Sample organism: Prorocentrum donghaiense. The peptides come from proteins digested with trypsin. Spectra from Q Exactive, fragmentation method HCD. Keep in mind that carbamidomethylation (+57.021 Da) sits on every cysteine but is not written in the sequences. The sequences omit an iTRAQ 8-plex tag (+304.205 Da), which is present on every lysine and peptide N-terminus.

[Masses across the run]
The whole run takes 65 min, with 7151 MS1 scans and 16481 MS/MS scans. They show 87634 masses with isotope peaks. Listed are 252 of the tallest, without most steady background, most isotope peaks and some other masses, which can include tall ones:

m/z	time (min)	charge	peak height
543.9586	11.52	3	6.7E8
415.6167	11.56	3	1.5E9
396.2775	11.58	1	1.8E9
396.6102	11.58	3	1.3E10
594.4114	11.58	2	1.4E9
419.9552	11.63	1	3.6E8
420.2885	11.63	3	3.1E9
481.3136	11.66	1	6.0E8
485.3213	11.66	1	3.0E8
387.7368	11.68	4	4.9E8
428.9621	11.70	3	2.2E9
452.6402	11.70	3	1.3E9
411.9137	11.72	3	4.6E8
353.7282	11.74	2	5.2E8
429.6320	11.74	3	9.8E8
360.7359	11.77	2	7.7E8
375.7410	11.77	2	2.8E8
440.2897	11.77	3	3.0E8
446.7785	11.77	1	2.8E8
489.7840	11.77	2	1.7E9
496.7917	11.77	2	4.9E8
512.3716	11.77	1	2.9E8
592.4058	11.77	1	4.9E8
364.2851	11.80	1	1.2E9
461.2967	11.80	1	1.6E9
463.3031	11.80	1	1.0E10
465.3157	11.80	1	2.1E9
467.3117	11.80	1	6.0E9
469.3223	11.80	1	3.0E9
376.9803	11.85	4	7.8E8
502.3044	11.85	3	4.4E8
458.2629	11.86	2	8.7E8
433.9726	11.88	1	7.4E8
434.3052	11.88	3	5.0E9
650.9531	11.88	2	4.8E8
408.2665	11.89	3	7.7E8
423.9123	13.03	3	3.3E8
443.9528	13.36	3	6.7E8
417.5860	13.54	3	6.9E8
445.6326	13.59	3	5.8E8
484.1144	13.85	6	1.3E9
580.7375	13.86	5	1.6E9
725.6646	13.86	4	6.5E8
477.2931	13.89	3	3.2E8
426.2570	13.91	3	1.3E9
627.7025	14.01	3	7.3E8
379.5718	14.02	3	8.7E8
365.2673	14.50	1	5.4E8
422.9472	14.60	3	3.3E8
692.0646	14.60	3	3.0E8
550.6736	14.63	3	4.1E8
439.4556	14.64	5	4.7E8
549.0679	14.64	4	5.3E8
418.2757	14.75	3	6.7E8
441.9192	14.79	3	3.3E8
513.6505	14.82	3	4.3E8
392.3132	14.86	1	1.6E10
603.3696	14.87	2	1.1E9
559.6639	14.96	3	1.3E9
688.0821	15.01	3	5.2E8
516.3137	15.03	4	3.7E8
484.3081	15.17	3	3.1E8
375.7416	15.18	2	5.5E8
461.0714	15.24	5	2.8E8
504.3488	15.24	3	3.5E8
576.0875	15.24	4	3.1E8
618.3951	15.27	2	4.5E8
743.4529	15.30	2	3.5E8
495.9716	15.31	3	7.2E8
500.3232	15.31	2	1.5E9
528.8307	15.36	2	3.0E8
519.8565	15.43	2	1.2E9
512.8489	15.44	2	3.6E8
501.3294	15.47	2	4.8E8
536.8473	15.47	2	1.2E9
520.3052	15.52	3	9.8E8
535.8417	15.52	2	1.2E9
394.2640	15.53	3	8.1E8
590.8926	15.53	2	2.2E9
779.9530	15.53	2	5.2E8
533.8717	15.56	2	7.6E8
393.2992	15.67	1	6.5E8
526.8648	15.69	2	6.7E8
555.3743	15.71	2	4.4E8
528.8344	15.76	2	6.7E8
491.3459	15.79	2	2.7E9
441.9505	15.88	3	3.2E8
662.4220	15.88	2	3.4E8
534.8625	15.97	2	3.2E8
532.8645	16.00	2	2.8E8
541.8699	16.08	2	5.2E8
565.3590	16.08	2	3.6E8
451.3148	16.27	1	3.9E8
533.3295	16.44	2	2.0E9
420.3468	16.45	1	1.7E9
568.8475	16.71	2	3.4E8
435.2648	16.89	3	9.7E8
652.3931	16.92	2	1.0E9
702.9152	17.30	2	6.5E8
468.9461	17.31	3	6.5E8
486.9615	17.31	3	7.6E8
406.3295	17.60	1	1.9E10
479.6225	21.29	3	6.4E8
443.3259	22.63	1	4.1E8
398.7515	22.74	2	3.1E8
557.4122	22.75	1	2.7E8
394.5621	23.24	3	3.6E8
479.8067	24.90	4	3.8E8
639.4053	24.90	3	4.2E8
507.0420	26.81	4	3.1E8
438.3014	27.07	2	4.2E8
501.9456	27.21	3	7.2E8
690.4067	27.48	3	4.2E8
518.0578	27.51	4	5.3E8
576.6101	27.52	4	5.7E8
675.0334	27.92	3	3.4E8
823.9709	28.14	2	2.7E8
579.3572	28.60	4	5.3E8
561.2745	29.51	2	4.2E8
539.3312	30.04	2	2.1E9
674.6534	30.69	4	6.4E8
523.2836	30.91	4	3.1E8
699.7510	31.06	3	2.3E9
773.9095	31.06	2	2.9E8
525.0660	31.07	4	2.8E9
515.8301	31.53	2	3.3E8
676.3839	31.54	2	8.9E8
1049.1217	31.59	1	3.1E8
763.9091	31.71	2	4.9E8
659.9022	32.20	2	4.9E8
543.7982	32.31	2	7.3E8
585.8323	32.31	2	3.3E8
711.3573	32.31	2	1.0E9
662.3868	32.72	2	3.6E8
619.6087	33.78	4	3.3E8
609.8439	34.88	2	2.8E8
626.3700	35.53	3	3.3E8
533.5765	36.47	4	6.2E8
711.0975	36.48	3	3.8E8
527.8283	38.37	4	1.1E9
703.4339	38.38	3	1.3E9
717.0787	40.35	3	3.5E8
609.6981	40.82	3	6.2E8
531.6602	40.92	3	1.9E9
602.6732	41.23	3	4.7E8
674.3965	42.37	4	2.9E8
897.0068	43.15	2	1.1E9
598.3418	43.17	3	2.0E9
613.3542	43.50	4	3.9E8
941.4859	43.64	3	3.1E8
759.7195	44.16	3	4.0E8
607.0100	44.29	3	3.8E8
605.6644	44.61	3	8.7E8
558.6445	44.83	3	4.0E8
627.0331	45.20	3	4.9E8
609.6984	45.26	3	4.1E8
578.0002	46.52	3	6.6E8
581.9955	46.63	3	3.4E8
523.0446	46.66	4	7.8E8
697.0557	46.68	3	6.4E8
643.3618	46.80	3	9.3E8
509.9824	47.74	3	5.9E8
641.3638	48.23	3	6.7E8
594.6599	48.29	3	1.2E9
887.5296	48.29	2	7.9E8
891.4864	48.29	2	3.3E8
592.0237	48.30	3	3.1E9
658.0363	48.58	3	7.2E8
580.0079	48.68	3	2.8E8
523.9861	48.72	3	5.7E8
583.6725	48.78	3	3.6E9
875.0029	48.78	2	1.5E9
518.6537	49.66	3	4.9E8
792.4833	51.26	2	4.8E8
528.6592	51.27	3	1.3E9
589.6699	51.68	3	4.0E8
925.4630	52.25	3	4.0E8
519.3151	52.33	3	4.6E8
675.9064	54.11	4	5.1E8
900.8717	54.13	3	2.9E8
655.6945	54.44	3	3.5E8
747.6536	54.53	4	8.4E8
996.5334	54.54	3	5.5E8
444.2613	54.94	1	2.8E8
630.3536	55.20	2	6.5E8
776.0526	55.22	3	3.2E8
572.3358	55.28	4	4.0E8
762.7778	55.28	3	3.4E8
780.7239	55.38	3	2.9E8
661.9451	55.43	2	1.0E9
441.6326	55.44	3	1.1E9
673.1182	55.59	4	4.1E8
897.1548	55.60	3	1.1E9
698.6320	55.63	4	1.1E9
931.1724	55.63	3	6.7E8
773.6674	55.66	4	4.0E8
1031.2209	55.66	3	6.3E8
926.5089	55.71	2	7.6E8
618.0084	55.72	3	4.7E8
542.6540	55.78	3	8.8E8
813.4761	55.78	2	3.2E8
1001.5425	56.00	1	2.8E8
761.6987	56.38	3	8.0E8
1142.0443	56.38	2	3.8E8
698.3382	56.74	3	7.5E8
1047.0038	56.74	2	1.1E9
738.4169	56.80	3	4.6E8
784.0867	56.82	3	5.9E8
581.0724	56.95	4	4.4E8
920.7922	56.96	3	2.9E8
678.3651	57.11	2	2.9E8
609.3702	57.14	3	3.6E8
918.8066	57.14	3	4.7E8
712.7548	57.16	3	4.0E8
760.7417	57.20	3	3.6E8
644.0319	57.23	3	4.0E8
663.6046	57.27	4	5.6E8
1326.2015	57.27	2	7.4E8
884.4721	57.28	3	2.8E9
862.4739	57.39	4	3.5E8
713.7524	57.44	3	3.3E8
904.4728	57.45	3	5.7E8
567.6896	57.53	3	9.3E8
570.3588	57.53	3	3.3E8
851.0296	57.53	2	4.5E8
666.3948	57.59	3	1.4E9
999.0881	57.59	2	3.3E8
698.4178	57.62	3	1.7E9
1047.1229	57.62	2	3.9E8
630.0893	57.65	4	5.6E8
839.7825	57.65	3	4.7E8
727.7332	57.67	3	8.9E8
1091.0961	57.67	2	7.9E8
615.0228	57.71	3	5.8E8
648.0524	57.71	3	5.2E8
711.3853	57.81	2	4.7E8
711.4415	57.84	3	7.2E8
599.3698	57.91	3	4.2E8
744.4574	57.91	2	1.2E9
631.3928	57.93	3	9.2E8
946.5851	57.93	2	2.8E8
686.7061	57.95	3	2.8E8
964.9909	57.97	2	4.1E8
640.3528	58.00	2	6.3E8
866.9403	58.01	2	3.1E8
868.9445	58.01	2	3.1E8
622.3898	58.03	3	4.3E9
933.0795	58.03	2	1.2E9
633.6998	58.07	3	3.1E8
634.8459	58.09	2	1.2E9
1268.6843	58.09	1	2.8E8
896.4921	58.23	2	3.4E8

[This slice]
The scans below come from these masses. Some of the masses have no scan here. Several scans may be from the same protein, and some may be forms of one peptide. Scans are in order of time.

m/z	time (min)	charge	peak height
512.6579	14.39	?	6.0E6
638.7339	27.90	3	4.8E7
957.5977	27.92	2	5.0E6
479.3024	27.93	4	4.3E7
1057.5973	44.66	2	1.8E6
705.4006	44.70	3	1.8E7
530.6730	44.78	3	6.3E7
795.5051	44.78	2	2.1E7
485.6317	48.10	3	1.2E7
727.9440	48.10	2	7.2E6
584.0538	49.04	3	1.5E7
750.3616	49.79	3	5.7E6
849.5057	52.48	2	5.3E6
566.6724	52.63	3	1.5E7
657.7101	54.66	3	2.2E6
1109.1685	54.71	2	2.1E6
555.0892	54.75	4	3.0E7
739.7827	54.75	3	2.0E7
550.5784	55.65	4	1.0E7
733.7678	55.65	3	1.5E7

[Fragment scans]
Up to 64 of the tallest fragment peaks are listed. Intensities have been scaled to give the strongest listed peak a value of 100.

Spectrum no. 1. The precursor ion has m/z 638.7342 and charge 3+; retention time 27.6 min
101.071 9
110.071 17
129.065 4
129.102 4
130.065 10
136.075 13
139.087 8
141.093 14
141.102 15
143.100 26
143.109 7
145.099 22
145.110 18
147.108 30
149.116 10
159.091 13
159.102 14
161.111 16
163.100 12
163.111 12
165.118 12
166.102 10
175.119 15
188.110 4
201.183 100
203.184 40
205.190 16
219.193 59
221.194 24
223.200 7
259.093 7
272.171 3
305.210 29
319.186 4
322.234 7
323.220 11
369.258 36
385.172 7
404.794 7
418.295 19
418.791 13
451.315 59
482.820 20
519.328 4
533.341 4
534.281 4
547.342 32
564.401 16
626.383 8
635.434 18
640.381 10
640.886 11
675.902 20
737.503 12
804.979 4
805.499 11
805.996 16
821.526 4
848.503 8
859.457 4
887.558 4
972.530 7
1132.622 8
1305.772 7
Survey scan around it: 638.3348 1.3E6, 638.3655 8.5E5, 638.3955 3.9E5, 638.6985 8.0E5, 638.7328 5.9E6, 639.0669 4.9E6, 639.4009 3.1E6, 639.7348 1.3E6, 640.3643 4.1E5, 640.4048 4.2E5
Proposed peptide: KVQEWAIK, 99%
Peak annotations:
- 101.071: Imm-Q
- 159.091: Imm-W
- 305.210: whole tag
- 369.258: b1++
- 418.791: b2++
- 451.315: y1+
- 482.820: b3++
- 547.342: b4++
- 564.401: y2+
- 635.434: y3+
- 640.381: b5++
- 640.886: b5++ isotope
- 675.902: b6++
- 737.503: b1+

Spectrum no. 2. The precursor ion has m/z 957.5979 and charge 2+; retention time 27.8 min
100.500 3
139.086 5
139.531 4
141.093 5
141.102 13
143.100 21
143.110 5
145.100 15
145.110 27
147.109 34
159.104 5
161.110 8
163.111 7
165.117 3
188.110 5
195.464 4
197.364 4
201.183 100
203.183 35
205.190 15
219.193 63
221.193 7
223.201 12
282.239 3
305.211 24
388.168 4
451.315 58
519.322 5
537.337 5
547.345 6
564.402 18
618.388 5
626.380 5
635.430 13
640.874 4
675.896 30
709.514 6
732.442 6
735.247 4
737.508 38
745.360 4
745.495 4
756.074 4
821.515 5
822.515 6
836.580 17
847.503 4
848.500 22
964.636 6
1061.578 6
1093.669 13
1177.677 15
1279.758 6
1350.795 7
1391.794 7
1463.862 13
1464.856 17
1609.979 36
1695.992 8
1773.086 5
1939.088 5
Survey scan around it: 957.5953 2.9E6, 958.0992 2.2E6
Same neutral mass as scan 1, in a different charge state and at about the same time. The peaks in common include that scan's b1+, b4++, b6++, y1+, y2+ and y3+.
Proposed peptide: KVQEWAIK, 99%
Peak annotations:
- 305.211: whole tag
- 451.315: y1+
- 547.345: b4++
- 564.402: y2+
- 635.430: y3+
- 675.896: b6++
- 709.514: a1+
- 732.442: b7++
- 737.508: b1+
- 821.515: y4+
- 836.580: b2+
- 964.636: b3+
- 1061.578: y6-NH3+
- 1093.669: b4+
- 1177.677: y7+
- 1279.758: b5+
- 1350.795: b6+
- 1463.862: b7+
- 1464.856: b7+ isotope

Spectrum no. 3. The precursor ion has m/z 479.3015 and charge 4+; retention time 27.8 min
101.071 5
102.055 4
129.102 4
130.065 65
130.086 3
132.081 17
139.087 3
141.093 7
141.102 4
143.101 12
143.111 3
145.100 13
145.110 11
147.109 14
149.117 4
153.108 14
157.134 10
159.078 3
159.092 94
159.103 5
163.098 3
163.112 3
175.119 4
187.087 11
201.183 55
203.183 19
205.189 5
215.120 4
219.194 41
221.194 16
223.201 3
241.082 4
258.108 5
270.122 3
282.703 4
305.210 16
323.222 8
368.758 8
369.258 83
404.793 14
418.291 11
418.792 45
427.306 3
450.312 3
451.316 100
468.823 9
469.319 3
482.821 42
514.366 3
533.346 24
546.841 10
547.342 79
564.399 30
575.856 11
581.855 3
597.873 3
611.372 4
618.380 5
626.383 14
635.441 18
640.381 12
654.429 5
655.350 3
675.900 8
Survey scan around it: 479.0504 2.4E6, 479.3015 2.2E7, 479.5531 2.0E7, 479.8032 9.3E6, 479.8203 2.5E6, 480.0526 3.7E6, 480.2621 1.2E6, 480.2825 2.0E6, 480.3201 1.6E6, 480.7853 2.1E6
The same neutral mass as scan 1, at another charge and at about the same time. Recurring here: that scan's b2++, b3++, b4++, b5++, b6++, y1+, y2+ and y3+.
Proposed peptide: KVQEWAIK, 99%
Peak annotations:
- 101.071: Imm-Q
- 102.055: Imm-E
- 159.092: Imm-W
- 258.108: internal QE
- 282.703: y2++
- 305.210: whole tag
- 369.258: b1++
- 418.792: b2++
- 451.316: y1+
- 482.821: b3++
- 547.342: b4++
- 564.399: y2+
- 635.441: y3+
- 640.381: b5++
- 675.900: b6++

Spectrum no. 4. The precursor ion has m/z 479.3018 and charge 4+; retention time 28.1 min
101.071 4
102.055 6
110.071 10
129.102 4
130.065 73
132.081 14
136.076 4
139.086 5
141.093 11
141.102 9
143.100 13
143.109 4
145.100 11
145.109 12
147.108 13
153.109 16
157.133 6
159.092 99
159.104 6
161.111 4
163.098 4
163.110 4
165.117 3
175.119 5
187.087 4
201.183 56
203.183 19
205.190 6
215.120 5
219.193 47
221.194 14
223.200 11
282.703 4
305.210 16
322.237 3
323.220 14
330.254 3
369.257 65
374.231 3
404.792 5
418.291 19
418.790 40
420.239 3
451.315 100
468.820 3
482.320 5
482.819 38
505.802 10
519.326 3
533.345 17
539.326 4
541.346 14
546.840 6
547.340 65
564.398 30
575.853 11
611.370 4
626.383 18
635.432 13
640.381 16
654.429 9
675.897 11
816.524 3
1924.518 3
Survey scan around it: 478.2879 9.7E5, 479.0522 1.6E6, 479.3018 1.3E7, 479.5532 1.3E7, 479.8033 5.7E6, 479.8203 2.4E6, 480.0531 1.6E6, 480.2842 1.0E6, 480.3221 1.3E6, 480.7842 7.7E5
Same precursor as scan 3 and at about the same time. Recurring here: scan 3's b3++, b4++, b5++, b6++, y1+, y2+, y2++ and y3+.
Proposed peptide: KVQEWAIK, 99%
Peak annotations:
- 101.071: Imm-Q
- 102.055: Imm-E
- 159.092: Imm-W
- 282.703: y2++
- 305.210: whole tag
- 369.257: b1++
- 418.790: b2++
- 451.315: y1+
- 482.819: b3++
- 547.340: b4++
- 564.398: y2+
- 635.432: y3+
- 640.381: b5++
- 675.897: b6++

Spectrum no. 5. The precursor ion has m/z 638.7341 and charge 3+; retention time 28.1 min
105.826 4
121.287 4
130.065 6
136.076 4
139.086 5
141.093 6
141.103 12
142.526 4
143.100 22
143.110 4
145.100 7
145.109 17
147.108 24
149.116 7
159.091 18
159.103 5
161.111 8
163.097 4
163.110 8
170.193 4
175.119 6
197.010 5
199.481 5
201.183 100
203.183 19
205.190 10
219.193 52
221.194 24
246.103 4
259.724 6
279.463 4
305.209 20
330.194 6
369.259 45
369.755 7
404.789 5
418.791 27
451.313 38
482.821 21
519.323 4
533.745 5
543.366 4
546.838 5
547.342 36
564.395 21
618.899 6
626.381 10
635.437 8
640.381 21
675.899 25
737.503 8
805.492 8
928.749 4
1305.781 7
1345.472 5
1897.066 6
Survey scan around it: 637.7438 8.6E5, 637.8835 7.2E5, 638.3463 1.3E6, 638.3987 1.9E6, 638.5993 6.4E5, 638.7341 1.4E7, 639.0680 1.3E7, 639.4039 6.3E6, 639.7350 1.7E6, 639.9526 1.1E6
Same precursor as scan 1. Shared peaks include scan 1's b2++, b3++, b4++, b5++, b6++, y1+, y2+ and y3+.
Proposed peptide: KVQEWAIK, 99%
Peak annotations:
- 159.091: Imm-W
- 305.209: whole tag
- 369.259: b1++
- 418.791: b2++
- 451.313: y1+
- 482.821: b3++
- 547.342: b4++
- 564.395: y2+
- 635.437: y3+
- 640.381: b5++
- 675.899: b6++
- 737.503: b1+

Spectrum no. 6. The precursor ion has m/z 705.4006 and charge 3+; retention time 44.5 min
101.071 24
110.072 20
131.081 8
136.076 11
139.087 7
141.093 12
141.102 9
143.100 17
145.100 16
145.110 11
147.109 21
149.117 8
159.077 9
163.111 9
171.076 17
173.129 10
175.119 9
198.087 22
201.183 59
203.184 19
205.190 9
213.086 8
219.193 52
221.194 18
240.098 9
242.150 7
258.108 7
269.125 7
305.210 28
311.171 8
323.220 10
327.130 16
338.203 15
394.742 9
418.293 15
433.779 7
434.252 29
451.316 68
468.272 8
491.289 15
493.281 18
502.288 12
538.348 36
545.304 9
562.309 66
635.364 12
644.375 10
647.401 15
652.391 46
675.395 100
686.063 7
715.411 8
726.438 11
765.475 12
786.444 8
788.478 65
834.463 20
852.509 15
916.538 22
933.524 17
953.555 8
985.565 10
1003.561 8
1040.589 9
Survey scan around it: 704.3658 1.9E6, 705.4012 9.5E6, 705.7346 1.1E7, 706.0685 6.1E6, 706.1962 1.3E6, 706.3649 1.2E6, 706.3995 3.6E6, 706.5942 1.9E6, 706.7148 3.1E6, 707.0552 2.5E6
Proposed peptide: EQLIQSASTSLNSK, 99%
Peak annotations:
- 101.071: Imm-Q
- 131.081: internal SA-CO
- 159.077: internal SA
- 242.150: internal QL
- 305.210: whole tag
- 434.252: b1+
- 451.316: y1+
- 468.272: y6-H2O++
- 538.348: y2+
- 562.309: b2+
- 635.364: y3-NH3+
- 647.401: a3+
- 652.391: y3+
- 675.395: b3+
- 765.475: y4+
- 788.478: b4+
- 852.509: y5+
- 916.538: b5+
- 953.555: y6+
- 985.565: b6-H2O+
- 1003.561: b6+
- 1040.589: y7+

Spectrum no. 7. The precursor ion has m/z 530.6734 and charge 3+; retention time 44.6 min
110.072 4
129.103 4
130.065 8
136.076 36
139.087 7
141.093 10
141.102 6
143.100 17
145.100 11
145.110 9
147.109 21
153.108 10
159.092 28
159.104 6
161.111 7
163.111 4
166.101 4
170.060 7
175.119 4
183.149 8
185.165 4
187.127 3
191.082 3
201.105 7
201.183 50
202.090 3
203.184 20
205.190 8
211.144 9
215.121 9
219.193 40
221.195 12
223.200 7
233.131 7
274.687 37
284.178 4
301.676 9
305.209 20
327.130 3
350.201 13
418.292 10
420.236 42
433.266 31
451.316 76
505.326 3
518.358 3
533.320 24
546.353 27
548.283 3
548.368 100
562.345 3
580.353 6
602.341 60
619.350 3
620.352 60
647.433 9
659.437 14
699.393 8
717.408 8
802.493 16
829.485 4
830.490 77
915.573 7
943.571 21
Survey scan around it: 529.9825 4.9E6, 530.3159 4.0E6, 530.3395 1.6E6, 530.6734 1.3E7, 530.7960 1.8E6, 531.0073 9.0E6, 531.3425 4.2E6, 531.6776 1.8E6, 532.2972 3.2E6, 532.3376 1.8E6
Proposed peptide: DLSPLLVPK, 99%
Peak annotations:
- 183.149: internal PL-CO
- 211.144: internal PL
- 274.687: y2++
- 305.209: whole tag
- 420.236: b1+
- 451.316: y1+
- 505.326: a2+
- 533.320: b2+
- 548.368: y2+
- 602.341: b3-H2O+
- 620.352: b3+
- 647.433: y3+
- 699.393: b4-H2O+
- 717.408: b4+
- 802.493: a5+
- 830.490: b5+
- 915.573: a6+
- 943.571: b6+

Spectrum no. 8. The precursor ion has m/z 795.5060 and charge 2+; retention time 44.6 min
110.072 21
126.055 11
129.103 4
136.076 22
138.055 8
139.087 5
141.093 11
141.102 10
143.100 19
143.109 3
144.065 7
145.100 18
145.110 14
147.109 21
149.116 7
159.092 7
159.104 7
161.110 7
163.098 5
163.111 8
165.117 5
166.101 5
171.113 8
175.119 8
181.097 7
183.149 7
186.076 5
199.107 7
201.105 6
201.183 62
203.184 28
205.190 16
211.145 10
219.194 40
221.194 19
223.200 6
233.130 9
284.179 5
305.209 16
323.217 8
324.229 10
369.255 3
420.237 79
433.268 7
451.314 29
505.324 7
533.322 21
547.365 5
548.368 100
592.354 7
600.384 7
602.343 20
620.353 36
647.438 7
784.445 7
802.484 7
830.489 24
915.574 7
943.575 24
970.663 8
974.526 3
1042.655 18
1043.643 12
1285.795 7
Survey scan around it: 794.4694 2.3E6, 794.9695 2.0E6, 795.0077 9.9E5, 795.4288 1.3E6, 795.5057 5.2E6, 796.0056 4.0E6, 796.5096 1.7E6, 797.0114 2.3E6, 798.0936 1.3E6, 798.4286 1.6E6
Same neutral mass as scan 7, in a different charge state and at about the same time. The peaks in common include that scan's b1+, b2+, b3+, b5+, b6+, y1+, y2+ and y3+.
Proposed peptide: DLSPLLVPK, 99%
Peak annotations:
- 183.149: internal PL-CO
- 211.145: internal PL
- 305.209: whole tag
- 324.229: internal PLL
- 420.237: b1+
- 451.314: y1+
- 505.324: a2+
- 533.322: b2+
- 548.368: y2+
- 592.354: a3+
- 602.343: b3-H2O+
- 620.353: b3+
- 647.438: y3+
- 830.489: b5+
- 915.574: a6+
- 943.575: b6+
- 970.663: y6+

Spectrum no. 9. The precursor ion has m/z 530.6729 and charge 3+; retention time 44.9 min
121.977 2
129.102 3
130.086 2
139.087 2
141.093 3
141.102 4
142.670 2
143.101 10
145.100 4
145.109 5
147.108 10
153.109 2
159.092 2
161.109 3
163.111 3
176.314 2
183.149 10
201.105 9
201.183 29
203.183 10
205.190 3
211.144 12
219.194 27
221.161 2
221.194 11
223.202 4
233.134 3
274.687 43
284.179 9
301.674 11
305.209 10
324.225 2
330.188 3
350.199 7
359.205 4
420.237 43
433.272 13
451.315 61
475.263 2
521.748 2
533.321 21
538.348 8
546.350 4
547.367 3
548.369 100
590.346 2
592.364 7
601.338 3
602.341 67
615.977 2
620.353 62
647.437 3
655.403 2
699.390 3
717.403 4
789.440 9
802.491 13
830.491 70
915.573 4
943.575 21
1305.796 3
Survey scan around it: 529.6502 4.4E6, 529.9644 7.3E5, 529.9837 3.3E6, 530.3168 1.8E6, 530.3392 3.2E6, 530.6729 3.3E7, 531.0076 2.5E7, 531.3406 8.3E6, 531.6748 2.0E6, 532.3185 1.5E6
The same neutral mass as scan 8, in a different charge state and at about the same time. Recurring here: that scan's b1+, b2+, b3+, b5+, b6+, y1+, y2+ and y3+.
Proposed peptide: DLSPLLVPK, 99%
Peak annotations:
- 183.149: internal PL-CO
- 211.144: internal PL
- 274.687: y2++
- 305.209: whole tag
- 324.225: y3++
- 420.237: b1+
- 451.315: y1+
- 533.321: b2+
- 548.369: y2+
- 592.364: a3+
- 602.341: b3-H2O+
- 620.353: b3+
- 647.437: y3+
- 699.390: b4-H2O+
- 717.403: b4+
- 802.491: a5+
- 830.491: b5+
- 915.573: a6+
- 943.575: b6+

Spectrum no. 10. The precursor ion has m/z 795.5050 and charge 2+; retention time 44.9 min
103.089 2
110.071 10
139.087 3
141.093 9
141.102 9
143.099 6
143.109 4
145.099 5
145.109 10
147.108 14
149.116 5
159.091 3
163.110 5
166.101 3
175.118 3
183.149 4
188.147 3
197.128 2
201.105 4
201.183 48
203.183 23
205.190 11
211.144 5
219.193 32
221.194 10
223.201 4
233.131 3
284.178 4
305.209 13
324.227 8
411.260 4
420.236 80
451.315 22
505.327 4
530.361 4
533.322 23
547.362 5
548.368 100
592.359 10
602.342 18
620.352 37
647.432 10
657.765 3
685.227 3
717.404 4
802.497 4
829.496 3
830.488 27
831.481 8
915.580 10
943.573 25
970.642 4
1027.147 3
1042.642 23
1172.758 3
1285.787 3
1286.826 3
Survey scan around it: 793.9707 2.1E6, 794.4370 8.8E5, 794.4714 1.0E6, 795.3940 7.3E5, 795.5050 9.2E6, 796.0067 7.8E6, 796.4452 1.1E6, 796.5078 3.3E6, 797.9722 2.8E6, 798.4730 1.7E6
The same neutral mass as scan 9, at another charge and at about the same time. Shared peaks include that scan's b2+, b3+, b4+, b5+, b6+, y1+, y2+ and y3+.
Proposed peptide: DLSPLLVPK, 99%
Peak annotations:
- 183.149: internal PL-CO
- 197.128: internal VP
- 211.144: internal PL
- 305.209: whole tag
- 324.227: internal PLL
- 411.260: internal LSPL
- 420.236: b1+
- 451.315: y1+
- 505.327: a2+
- 530.361: y2-H2O+
- 533.322: b2+
- 548.368: y2+
- 592.359: a3+
- 602.342: b3-H2O+
- 620.352: b3+
- 647.432: y3+
- 717.404: b4+
- 802.497: a5+
- 830.488: b5+
- 915.580: a6+
- 943.573: b6+
- 970.642: y6+
- 1042.642: b7+

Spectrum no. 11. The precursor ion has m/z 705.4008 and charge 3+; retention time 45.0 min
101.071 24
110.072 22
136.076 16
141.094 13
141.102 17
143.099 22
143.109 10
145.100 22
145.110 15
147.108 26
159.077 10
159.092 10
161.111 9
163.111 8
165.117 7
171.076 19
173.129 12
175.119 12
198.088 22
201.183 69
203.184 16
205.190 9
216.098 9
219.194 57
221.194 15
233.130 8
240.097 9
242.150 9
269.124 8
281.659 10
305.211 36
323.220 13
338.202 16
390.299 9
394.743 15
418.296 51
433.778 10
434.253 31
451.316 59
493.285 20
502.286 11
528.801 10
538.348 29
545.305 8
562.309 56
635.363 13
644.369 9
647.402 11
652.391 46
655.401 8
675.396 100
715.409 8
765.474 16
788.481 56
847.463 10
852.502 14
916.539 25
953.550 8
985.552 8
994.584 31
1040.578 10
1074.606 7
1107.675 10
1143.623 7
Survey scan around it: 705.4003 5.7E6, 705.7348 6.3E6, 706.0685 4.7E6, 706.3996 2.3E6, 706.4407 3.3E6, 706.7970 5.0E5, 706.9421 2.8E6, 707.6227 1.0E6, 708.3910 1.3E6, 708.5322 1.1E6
The same precursor as scan 6. The peaks in common include scan 6's b5+, y1+, y2+, y3+, y4+, y5+, y6+ and y7+.
Proposed peptide: EQLIQSASTSLNSK, 99%
Peak annotations:
- 101.071: Imm-Q
- 305.211: whole tag
- 434.253: b1+
- 451.316: y1+
- 538.348: y2+
- 562.309: b2+
- 635.363: y3-NH3+
- 647.402: a3+
- 652.391: y3+
- 675.396: b3+
- 765.474: y4+
- 788.481: b4+
- 852.502: y5+
- 916.539: b5+
- 953.550: y6+
- 985.552: b6-H2O+
- 1040.578: y7+
- 1074.606: b7+
- 1143.623: b8-H2O+

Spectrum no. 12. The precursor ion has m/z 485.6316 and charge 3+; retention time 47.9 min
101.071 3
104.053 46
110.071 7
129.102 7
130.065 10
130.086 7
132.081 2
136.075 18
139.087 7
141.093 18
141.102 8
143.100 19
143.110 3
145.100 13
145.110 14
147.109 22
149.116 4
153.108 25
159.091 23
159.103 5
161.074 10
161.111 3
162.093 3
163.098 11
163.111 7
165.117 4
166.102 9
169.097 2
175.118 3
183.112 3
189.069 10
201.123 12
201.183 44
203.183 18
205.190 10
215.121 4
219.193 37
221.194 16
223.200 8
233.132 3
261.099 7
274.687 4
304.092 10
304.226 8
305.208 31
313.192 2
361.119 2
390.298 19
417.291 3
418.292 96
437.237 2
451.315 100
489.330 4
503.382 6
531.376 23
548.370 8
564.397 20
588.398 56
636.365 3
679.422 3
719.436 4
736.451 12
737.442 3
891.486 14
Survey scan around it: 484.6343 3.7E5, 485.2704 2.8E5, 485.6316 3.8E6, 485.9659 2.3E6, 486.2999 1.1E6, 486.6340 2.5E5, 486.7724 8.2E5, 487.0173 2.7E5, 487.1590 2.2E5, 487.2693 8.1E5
Proposed peptide: LLGMGDLK, 99%
Peak annotations:
- 104.053: Imm-M
- 161.074: internal GM-CO
- 189.069: internal GM
- 304.092: internal MGD
- 305.208: whole tag
- 390.298: a1+
- 418.292: b1+
- 451.315: y1+
- 503.382: a2+
- 531.376: b2+
- 564.397: y2+
- 588.398: b3+
- 679.422: y3+
- 719.436: b4+
- 736.451: y4+
- 891.486: b6+

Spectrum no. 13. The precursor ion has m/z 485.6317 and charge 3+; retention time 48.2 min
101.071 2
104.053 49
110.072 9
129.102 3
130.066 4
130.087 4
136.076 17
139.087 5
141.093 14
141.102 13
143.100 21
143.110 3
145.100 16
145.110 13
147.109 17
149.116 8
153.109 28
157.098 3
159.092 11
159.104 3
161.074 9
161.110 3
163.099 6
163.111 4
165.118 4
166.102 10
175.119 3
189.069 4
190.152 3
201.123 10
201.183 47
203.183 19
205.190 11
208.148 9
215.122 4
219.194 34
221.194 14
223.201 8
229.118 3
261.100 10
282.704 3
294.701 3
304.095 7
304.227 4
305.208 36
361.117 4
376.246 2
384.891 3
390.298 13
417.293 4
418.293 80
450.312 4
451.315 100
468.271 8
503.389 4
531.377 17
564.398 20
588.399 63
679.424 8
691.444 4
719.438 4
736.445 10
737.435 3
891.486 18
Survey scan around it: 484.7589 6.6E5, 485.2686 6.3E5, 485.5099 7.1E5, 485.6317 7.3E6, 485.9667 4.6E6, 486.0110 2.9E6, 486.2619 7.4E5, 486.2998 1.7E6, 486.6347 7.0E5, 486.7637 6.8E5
Same precursor as scan 12 and at about the same time. Recurring here: that scan's b2+, b3+, b4+, b6+, y1+, y2+, y3+ and y4+.
Proposed peptide: LLGMGDLK, 99%
Peak annotations:
- 104.053: Imm-M
- 161.074: internal GM-CO
- 189.069: internal GM
- 201.123: internal DL-CO
- 229.118: internal DL
- 282.704: y2++
- 304.095: internal MGD
- 305.208: whole tag
- 361.117: internal GMGD
- 390.298: a1+
- 418.293: b1+
- 451.315: y1+
- 531.377: b2+
- 564.398: y2+
- 588.399: b3+
- 679.424: y3+
- 691.444: a4+
- 719.438: b4+
- 736.445: y4+
- 891.486: b6+

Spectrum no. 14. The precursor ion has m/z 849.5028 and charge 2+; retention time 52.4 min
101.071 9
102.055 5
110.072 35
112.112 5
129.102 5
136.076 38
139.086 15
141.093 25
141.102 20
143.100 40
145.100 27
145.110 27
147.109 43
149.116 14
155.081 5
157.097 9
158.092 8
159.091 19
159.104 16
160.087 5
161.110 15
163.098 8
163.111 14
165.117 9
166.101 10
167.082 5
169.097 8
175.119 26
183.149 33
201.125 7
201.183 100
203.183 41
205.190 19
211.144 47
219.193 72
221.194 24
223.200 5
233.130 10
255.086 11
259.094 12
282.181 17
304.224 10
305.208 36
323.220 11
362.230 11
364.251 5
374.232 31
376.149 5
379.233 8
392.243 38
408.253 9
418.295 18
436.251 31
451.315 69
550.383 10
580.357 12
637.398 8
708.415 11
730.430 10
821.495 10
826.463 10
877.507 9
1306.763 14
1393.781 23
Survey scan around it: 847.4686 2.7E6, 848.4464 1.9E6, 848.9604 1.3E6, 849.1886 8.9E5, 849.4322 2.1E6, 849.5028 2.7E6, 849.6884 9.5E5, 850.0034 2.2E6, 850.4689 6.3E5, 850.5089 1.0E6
Proposed peptide: SPLQFLQEK, 90%
Peak annotations:
- 101.071: Imm-Q
- 102.055: Imm-E
- 305.208: whole tag
- 364.251: a1+
- 392.243: b1+
- 451.315: y1+
- 580.357: y2+
- 708.415: y3+
- 730.430: b4+
- 821.495: y4+
- 877.507: b5+
- 1306.763: y8+

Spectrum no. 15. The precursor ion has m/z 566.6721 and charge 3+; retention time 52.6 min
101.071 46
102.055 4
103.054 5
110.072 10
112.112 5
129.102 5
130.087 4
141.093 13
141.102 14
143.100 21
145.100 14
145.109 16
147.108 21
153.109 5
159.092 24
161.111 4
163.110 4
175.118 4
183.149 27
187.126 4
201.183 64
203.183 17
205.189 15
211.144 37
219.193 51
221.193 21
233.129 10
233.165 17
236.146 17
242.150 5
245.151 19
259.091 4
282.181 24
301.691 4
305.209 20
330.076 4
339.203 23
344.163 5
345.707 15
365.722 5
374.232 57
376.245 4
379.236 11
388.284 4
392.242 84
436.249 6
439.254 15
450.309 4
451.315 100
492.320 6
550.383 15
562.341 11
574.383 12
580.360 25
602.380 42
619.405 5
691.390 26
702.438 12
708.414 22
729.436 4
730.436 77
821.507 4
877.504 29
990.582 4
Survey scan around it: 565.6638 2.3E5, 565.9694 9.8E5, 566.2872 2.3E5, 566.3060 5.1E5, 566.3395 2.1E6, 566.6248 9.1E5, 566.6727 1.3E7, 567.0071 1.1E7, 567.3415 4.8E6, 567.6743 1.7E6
The same neutral mass as scan 14, in a different charge state and at about the same time. Shared peaks include scan 14's b1+, b4+, b5+, y1+, y2+, y3+ and y4+.
Proposed peptide: SPLQFLQEK, 99%
Peak annotations:
- 101.071: Imm-Q
- 102.055: Imm-E
- 305.209: whole tag
- 339.203: internal PLQ
- 345.707: y3-H2O++
- 392.242: b1+
- 451.315: y1+
- 562.341: y2-H2O+
- 574.383: a3+
- 580.360: y2+
- 602.380: b3+
- 691.390: y3-NH3+
- 702.438: a4+
- 708.414: y3+
- 730.436: b4+
- 821.507: y4+
- 877.504: b5+
- 990.582: b6+

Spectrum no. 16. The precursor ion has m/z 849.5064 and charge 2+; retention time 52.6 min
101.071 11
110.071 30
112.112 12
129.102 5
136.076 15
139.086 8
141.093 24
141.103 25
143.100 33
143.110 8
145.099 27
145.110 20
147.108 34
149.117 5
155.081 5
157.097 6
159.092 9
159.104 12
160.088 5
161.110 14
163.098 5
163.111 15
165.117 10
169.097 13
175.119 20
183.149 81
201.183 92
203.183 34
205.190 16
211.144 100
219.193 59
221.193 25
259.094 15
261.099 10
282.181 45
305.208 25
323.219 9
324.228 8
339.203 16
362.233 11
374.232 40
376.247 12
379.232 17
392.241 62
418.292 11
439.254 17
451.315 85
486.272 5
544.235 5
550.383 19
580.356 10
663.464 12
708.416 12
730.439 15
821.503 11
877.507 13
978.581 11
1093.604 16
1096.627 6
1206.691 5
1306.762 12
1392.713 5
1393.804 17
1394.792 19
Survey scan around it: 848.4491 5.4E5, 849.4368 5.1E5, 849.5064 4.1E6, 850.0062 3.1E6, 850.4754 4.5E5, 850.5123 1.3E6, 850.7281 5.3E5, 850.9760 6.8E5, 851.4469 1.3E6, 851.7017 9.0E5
Same neutral mass as scan 15, at another charge and at about the same time. The peaks in common include that scan's b1+, b4+, b5+, y1+, y2+, y3+ and y4+.
Proposed peptide: SPLQFLQEK, 99%
Peak annotations:
- 101.071: Imm-Q
- 392.241: b1+
- 451.315: y1+
- 580.356: y2+
- 708.416: y3+
- 730.439: b4+
- 821.503: y4+
- 877.507: b5+
- 1096.627: y6+
- 1306.762: y8+

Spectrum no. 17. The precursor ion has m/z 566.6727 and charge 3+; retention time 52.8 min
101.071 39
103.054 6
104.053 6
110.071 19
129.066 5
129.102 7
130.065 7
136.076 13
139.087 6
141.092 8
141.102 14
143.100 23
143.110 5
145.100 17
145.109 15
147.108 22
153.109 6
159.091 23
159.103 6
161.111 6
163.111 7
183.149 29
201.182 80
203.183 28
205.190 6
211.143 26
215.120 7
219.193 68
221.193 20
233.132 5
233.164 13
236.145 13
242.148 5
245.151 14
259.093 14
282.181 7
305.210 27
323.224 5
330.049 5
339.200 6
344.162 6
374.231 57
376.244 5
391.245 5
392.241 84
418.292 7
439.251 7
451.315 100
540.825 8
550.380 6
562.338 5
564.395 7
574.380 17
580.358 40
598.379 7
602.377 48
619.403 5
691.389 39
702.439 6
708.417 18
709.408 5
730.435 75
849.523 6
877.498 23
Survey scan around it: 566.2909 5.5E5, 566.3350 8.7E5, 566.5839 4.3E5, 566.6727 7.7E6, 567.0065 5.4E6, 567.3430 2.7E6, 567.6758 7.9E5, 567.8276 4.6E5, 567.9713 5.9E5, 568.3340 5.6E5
Same precursor as scan 15 and at about the same time. Shared peaks include that scan's b1+, b3+, b4+, b5+, y1+, y2+ and y3+.
Proposed peptide: SPLQFLQEK, 99%
Peak annotations:
- 101.071: Imm-Q
- 305.210: whole tag
- 339.200: internal PLQ
- 392.241: b1+
- 451.315: y1+
- 574.380: a3+
- 580.358: y2+
- 602.377: b3+
- 691.389: y3-NH3+
- 702.439: a4+
- 708.417: y3+
- 730.435: b4+
- 877.498: b5+

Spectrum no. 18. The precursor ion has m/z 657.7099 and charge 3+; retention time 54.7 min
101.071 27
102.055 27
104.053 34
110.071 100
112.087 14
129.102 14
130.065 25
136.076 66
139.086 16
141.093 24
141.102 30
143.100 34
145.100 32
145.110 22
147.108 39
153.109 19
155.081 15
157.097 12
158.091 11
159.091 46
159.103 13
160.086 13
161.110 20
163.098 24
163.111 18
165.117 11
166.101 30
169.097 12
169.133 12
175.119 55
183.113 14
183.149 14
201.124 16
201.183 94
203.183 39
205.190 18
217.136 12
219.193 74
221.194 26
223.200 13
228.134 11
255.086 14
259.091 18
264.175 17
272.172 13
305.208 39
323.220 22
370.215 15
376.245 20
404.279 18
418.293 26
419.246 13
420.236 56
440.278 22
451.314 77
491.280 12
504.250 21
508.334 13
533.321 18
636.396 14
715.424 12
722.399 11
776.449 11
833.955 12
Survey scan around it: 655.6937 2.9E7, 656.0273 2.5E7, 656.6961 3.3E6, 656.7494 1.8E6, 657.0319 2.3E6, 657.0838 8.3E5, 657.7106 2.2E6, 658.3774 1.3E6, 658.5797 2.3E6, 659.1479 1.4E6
Proposed peptide: DLLSVISAEPDRVPR, 75%
Peak annotations:
- 102.055: Imm-E
- 112.087: Imm-R-NH3
- 158.091: y1-NH3+
- 175.119: y1+
- 264.175: y4++
- 272.172: y2+
- 370.215: y6++
- 420.236: b1+
- 533.321: b2+
- 715.424: b4-H2O+
- 722.399: y6-NH3+
- 776.449: y14++

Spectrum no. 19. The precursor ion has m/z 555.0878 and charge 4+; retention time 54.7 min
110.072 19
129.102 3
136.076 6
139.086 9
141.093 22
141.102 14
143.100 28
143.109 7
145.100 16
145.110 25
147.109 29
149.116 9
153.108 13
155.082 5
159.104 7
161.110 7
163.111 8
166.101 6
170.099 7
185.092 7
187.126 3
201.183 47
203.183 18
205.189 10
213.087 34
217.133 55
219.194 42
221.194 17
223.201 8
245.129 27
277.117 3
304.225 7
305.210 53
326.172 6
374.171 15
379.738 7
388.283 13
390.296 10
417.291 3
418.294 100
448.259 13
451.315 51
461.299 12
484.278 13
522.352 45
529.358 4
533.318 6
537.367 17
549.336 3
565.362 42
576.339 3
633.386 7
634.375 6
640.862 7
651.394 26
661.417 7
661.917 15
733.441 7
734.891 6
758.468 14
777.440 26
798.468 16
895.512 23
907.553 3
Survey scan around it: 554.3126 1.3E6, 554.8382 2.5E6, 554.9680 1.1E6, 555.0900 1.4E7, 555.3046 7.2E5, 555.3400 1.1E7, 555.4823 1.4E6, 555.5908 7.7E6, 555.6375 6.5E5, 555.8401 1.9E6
Proposed peptide: LFPDLKPFEAK, 99%
Peak annotations:
- 305.210: whole tag
- 326.172: internal PDL
- 374.171: internal PFE
- 390.296: a1+
- 418.294: b1+
- 448.259: y5++
- 451.315: y1+
- 522.352: y2+
- 537.367: a2+
- 565.362: b2+
- 633.386: y3-H2O+
- 651.394: y3+
- 661.417: internal DLK
- 661.917: b6++
- 758.468: internal PDLK
- 777.440: b4+
- 798.468: y4+
- 895.512: y5+

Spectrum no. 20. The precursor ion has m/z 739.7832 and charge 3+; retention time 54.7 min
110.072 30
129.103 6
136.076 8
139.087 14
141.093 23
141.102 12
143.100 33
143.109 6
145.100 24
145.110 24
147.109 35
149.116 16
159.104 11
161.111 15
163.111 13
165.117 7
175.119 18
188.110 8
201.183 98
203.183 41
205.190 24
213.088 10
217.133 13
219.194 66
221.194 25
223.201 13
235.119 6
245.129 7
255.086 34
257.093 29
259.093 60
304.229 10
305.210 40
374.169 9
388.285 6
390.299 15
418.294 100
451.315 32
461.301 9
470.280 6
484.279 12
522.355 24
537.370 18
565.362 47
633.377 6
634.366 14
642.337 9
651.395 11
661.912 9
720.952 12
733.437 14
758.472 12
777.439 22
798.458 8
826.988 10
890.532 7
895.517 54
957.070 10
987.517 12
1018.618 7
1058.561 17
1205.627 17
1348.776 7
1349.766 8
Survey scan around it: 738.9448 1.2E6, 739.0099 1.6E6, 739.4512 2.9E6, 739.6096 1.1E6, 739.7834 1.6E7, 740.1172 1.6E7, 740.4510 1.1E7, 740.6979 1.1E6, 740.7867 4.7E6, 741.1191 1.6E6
The same neutral mass as scan 19, in a different charge state and at about the same time. Shared peaks include that scan's b2+, b4+, b6++, y1+, y2+, y3+, y4+ and y5+.
Proposed peptide: LFPDLKPFEAK, 99%
Peak annotations:
- 305.210: whole tag
- 374.169: internal PFE
- 390.299: a1+
- 418.294: b1+
- 451.315: y1+
- 522.355: y2+
- 537.370: a2+
- 565.362: b2+
- 633.377: y3-H2O+
- 634.366: y3-NH3+
- 651.395: y3+
- 661.912: b6++
- 720.952: y7++
- 758.472: internal PDLK
- 777.439: b4+
- 798.458: y4+
- 826.988: y9++
- 890.532: b5+
- 895.517: y5+

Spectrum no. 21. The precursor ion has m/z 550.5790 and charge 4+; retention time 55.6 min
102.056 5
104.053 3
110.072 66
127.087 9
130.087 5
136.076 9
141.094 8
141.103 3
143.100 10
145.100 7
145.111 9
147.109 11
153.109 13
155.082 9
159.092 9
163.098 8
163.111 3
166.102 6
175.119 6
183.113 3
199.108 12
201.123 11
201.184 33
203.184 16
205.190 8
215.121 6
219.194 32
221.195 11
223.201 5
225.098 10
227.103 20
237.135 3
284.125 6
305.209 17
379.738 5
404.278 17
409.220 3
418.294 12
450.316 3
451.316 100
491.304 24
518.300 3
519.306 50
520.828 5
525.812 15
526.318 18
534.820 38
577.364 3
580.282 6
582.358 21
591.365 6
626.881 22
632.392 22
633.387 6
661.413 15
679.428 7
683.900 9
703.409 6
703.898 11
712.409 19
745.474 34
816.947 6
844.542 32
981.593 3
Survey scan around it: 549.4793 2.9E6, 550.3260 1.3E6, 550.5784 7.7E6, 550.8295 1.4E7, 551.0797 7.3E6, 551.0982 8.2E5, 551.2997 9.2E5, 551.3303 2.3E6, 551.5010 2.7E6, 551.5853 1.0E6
Proposed peptide: VDILVHSLANGPEVK, 99%
Peak annotations:
- 102.056: Imm-E
- 110.072: Imm-H
- 127.087: internal GP-CO
- 155.082: internal GP
- 183.113: internal SL-H2O
- 199.108: internal PE-CO
- 201.123: internal SL
- 225.098: internal HS
- 227.103: internal PE
- 237.135: internal VH
- 284.125: internal GPE
- 305.209: whole tag
- 379.738: y4-H2O++
- 404.278: b1+
- 409.220: internal HSLA
- 451.316: y1+
- 491.304: b6++
- 519.306: b2+
- 525.812: b7-H2O++
- 526.318: b7-H2O++ isotope
- 534.820: b7++
- 582.358: b8-H2O++
- 591.365: b8++
- 626.881: b9++
- 632.392: b3+
- 661.413: y3-H2O+
- 679.428: y3+
- 683.900: b10++
- 703.409: b11-H2O++
- 703.898: b11-NH3++
- 712.409: b11++
- 745.474: b4+
- 816.947: b13-NH3++
- 844.542: b5+
- 981.593: b6+

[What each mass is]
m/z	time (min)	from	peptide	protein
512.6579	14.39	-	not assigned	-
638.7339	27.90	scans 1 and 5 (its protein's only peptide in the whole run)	KVQEWAIK	Uncharacterized protein (A0ABN9PMM6) (rests on one peptide)
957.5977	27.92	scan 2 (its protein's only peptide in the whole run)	KVQEWAIK	Uncharacterized protein (A0ABN9PMM6) (rests on one peptide)
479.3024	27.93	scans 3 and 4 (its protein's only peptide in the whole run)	KVQEWAIK	Uncharacterized protein (A0ABN9PMM6) (rests on one peptide)
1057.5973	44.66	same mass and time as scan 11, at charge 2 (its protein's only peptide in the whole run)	EQLIQSASTSLNSK	Uncharacterized protein (A0ABN9S3Q2) (rests on one peptide)
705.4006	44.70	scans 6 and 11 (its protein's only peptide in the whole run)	EQLIQSASTSLNSK	Uncharacterized protein (A0ABN9S3Q2) (rests on one peptide)
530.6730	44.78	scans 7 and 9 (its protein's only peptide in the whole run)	DLSPLLVPK	nitric oxide dioxygenase (A0ABN9WQ67) (rests on one peptide)
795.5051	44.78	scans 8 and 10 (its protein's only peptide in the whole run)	DLSPLLVPK	nitric oxide dioxygenase (A0ABN9WQ67) (rests on one peptide)
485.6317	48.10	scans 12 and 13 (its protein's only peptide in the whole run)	LLGMGDLK	Signal recognition particle 54 kDa protein (A0ABN9TFN8) (rests on one peptide)
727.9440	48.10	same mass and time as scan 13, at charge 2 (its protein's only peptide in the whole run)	LLGMGDLK	Signal recognition particle 54 kDa protein (A0ABN9TFN8) (rests on one peptide)
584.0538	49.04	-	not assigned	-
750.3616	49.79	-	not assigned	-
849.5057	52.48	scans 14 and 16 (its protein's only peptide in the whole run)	SPLQFLQEK	ABC transporter domain-containing protein (A0ABN9UKU3) (rests on one peptide)
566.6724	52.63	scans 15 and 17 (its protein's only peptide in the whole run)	SPLQFLQEK	ABC transporter domain-containing protein (A0ABN9UKU3) (rests on one peptide)
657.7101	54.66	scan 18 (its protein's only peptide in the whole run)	DLLSVISAEPDRVPR (uncertain)	Uncharacterized protein (A0ABN9X0J6), if the peptide is right (rests on one peptide)
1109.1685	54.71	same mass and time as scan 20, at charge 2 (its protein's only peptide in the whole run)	LFPDLKPFEAK	glutamate--tRNA ligase (A0ABN9TNV8) (rests on one peptide)
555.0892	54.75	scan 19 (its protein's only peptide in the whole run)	LFPDLKPFEAK	glutamate--tRNA ligase (A0ABN9TNV8) (rests on one peptide)
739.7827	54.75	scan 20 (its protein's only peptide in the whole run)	LFPDLKPFEAK	glutamate--tRNA ligase (A0ABN9TNV8) (rests on one peptide)
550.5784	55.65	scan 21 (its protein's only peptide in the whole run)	VDILVHSLANGPEVK	Enoyl-[acyl-carrier-protein] reductase (NADH) (A0ABN9SJG9) (rests on one peptide)
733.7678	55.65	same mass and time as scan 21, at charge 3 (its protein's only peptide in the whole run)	VDILVHSLANGPEVK	Enoyl-[acyl-carrier-protein] reductase (NADH) (A0ABN9SJG9) (rests on one peptide)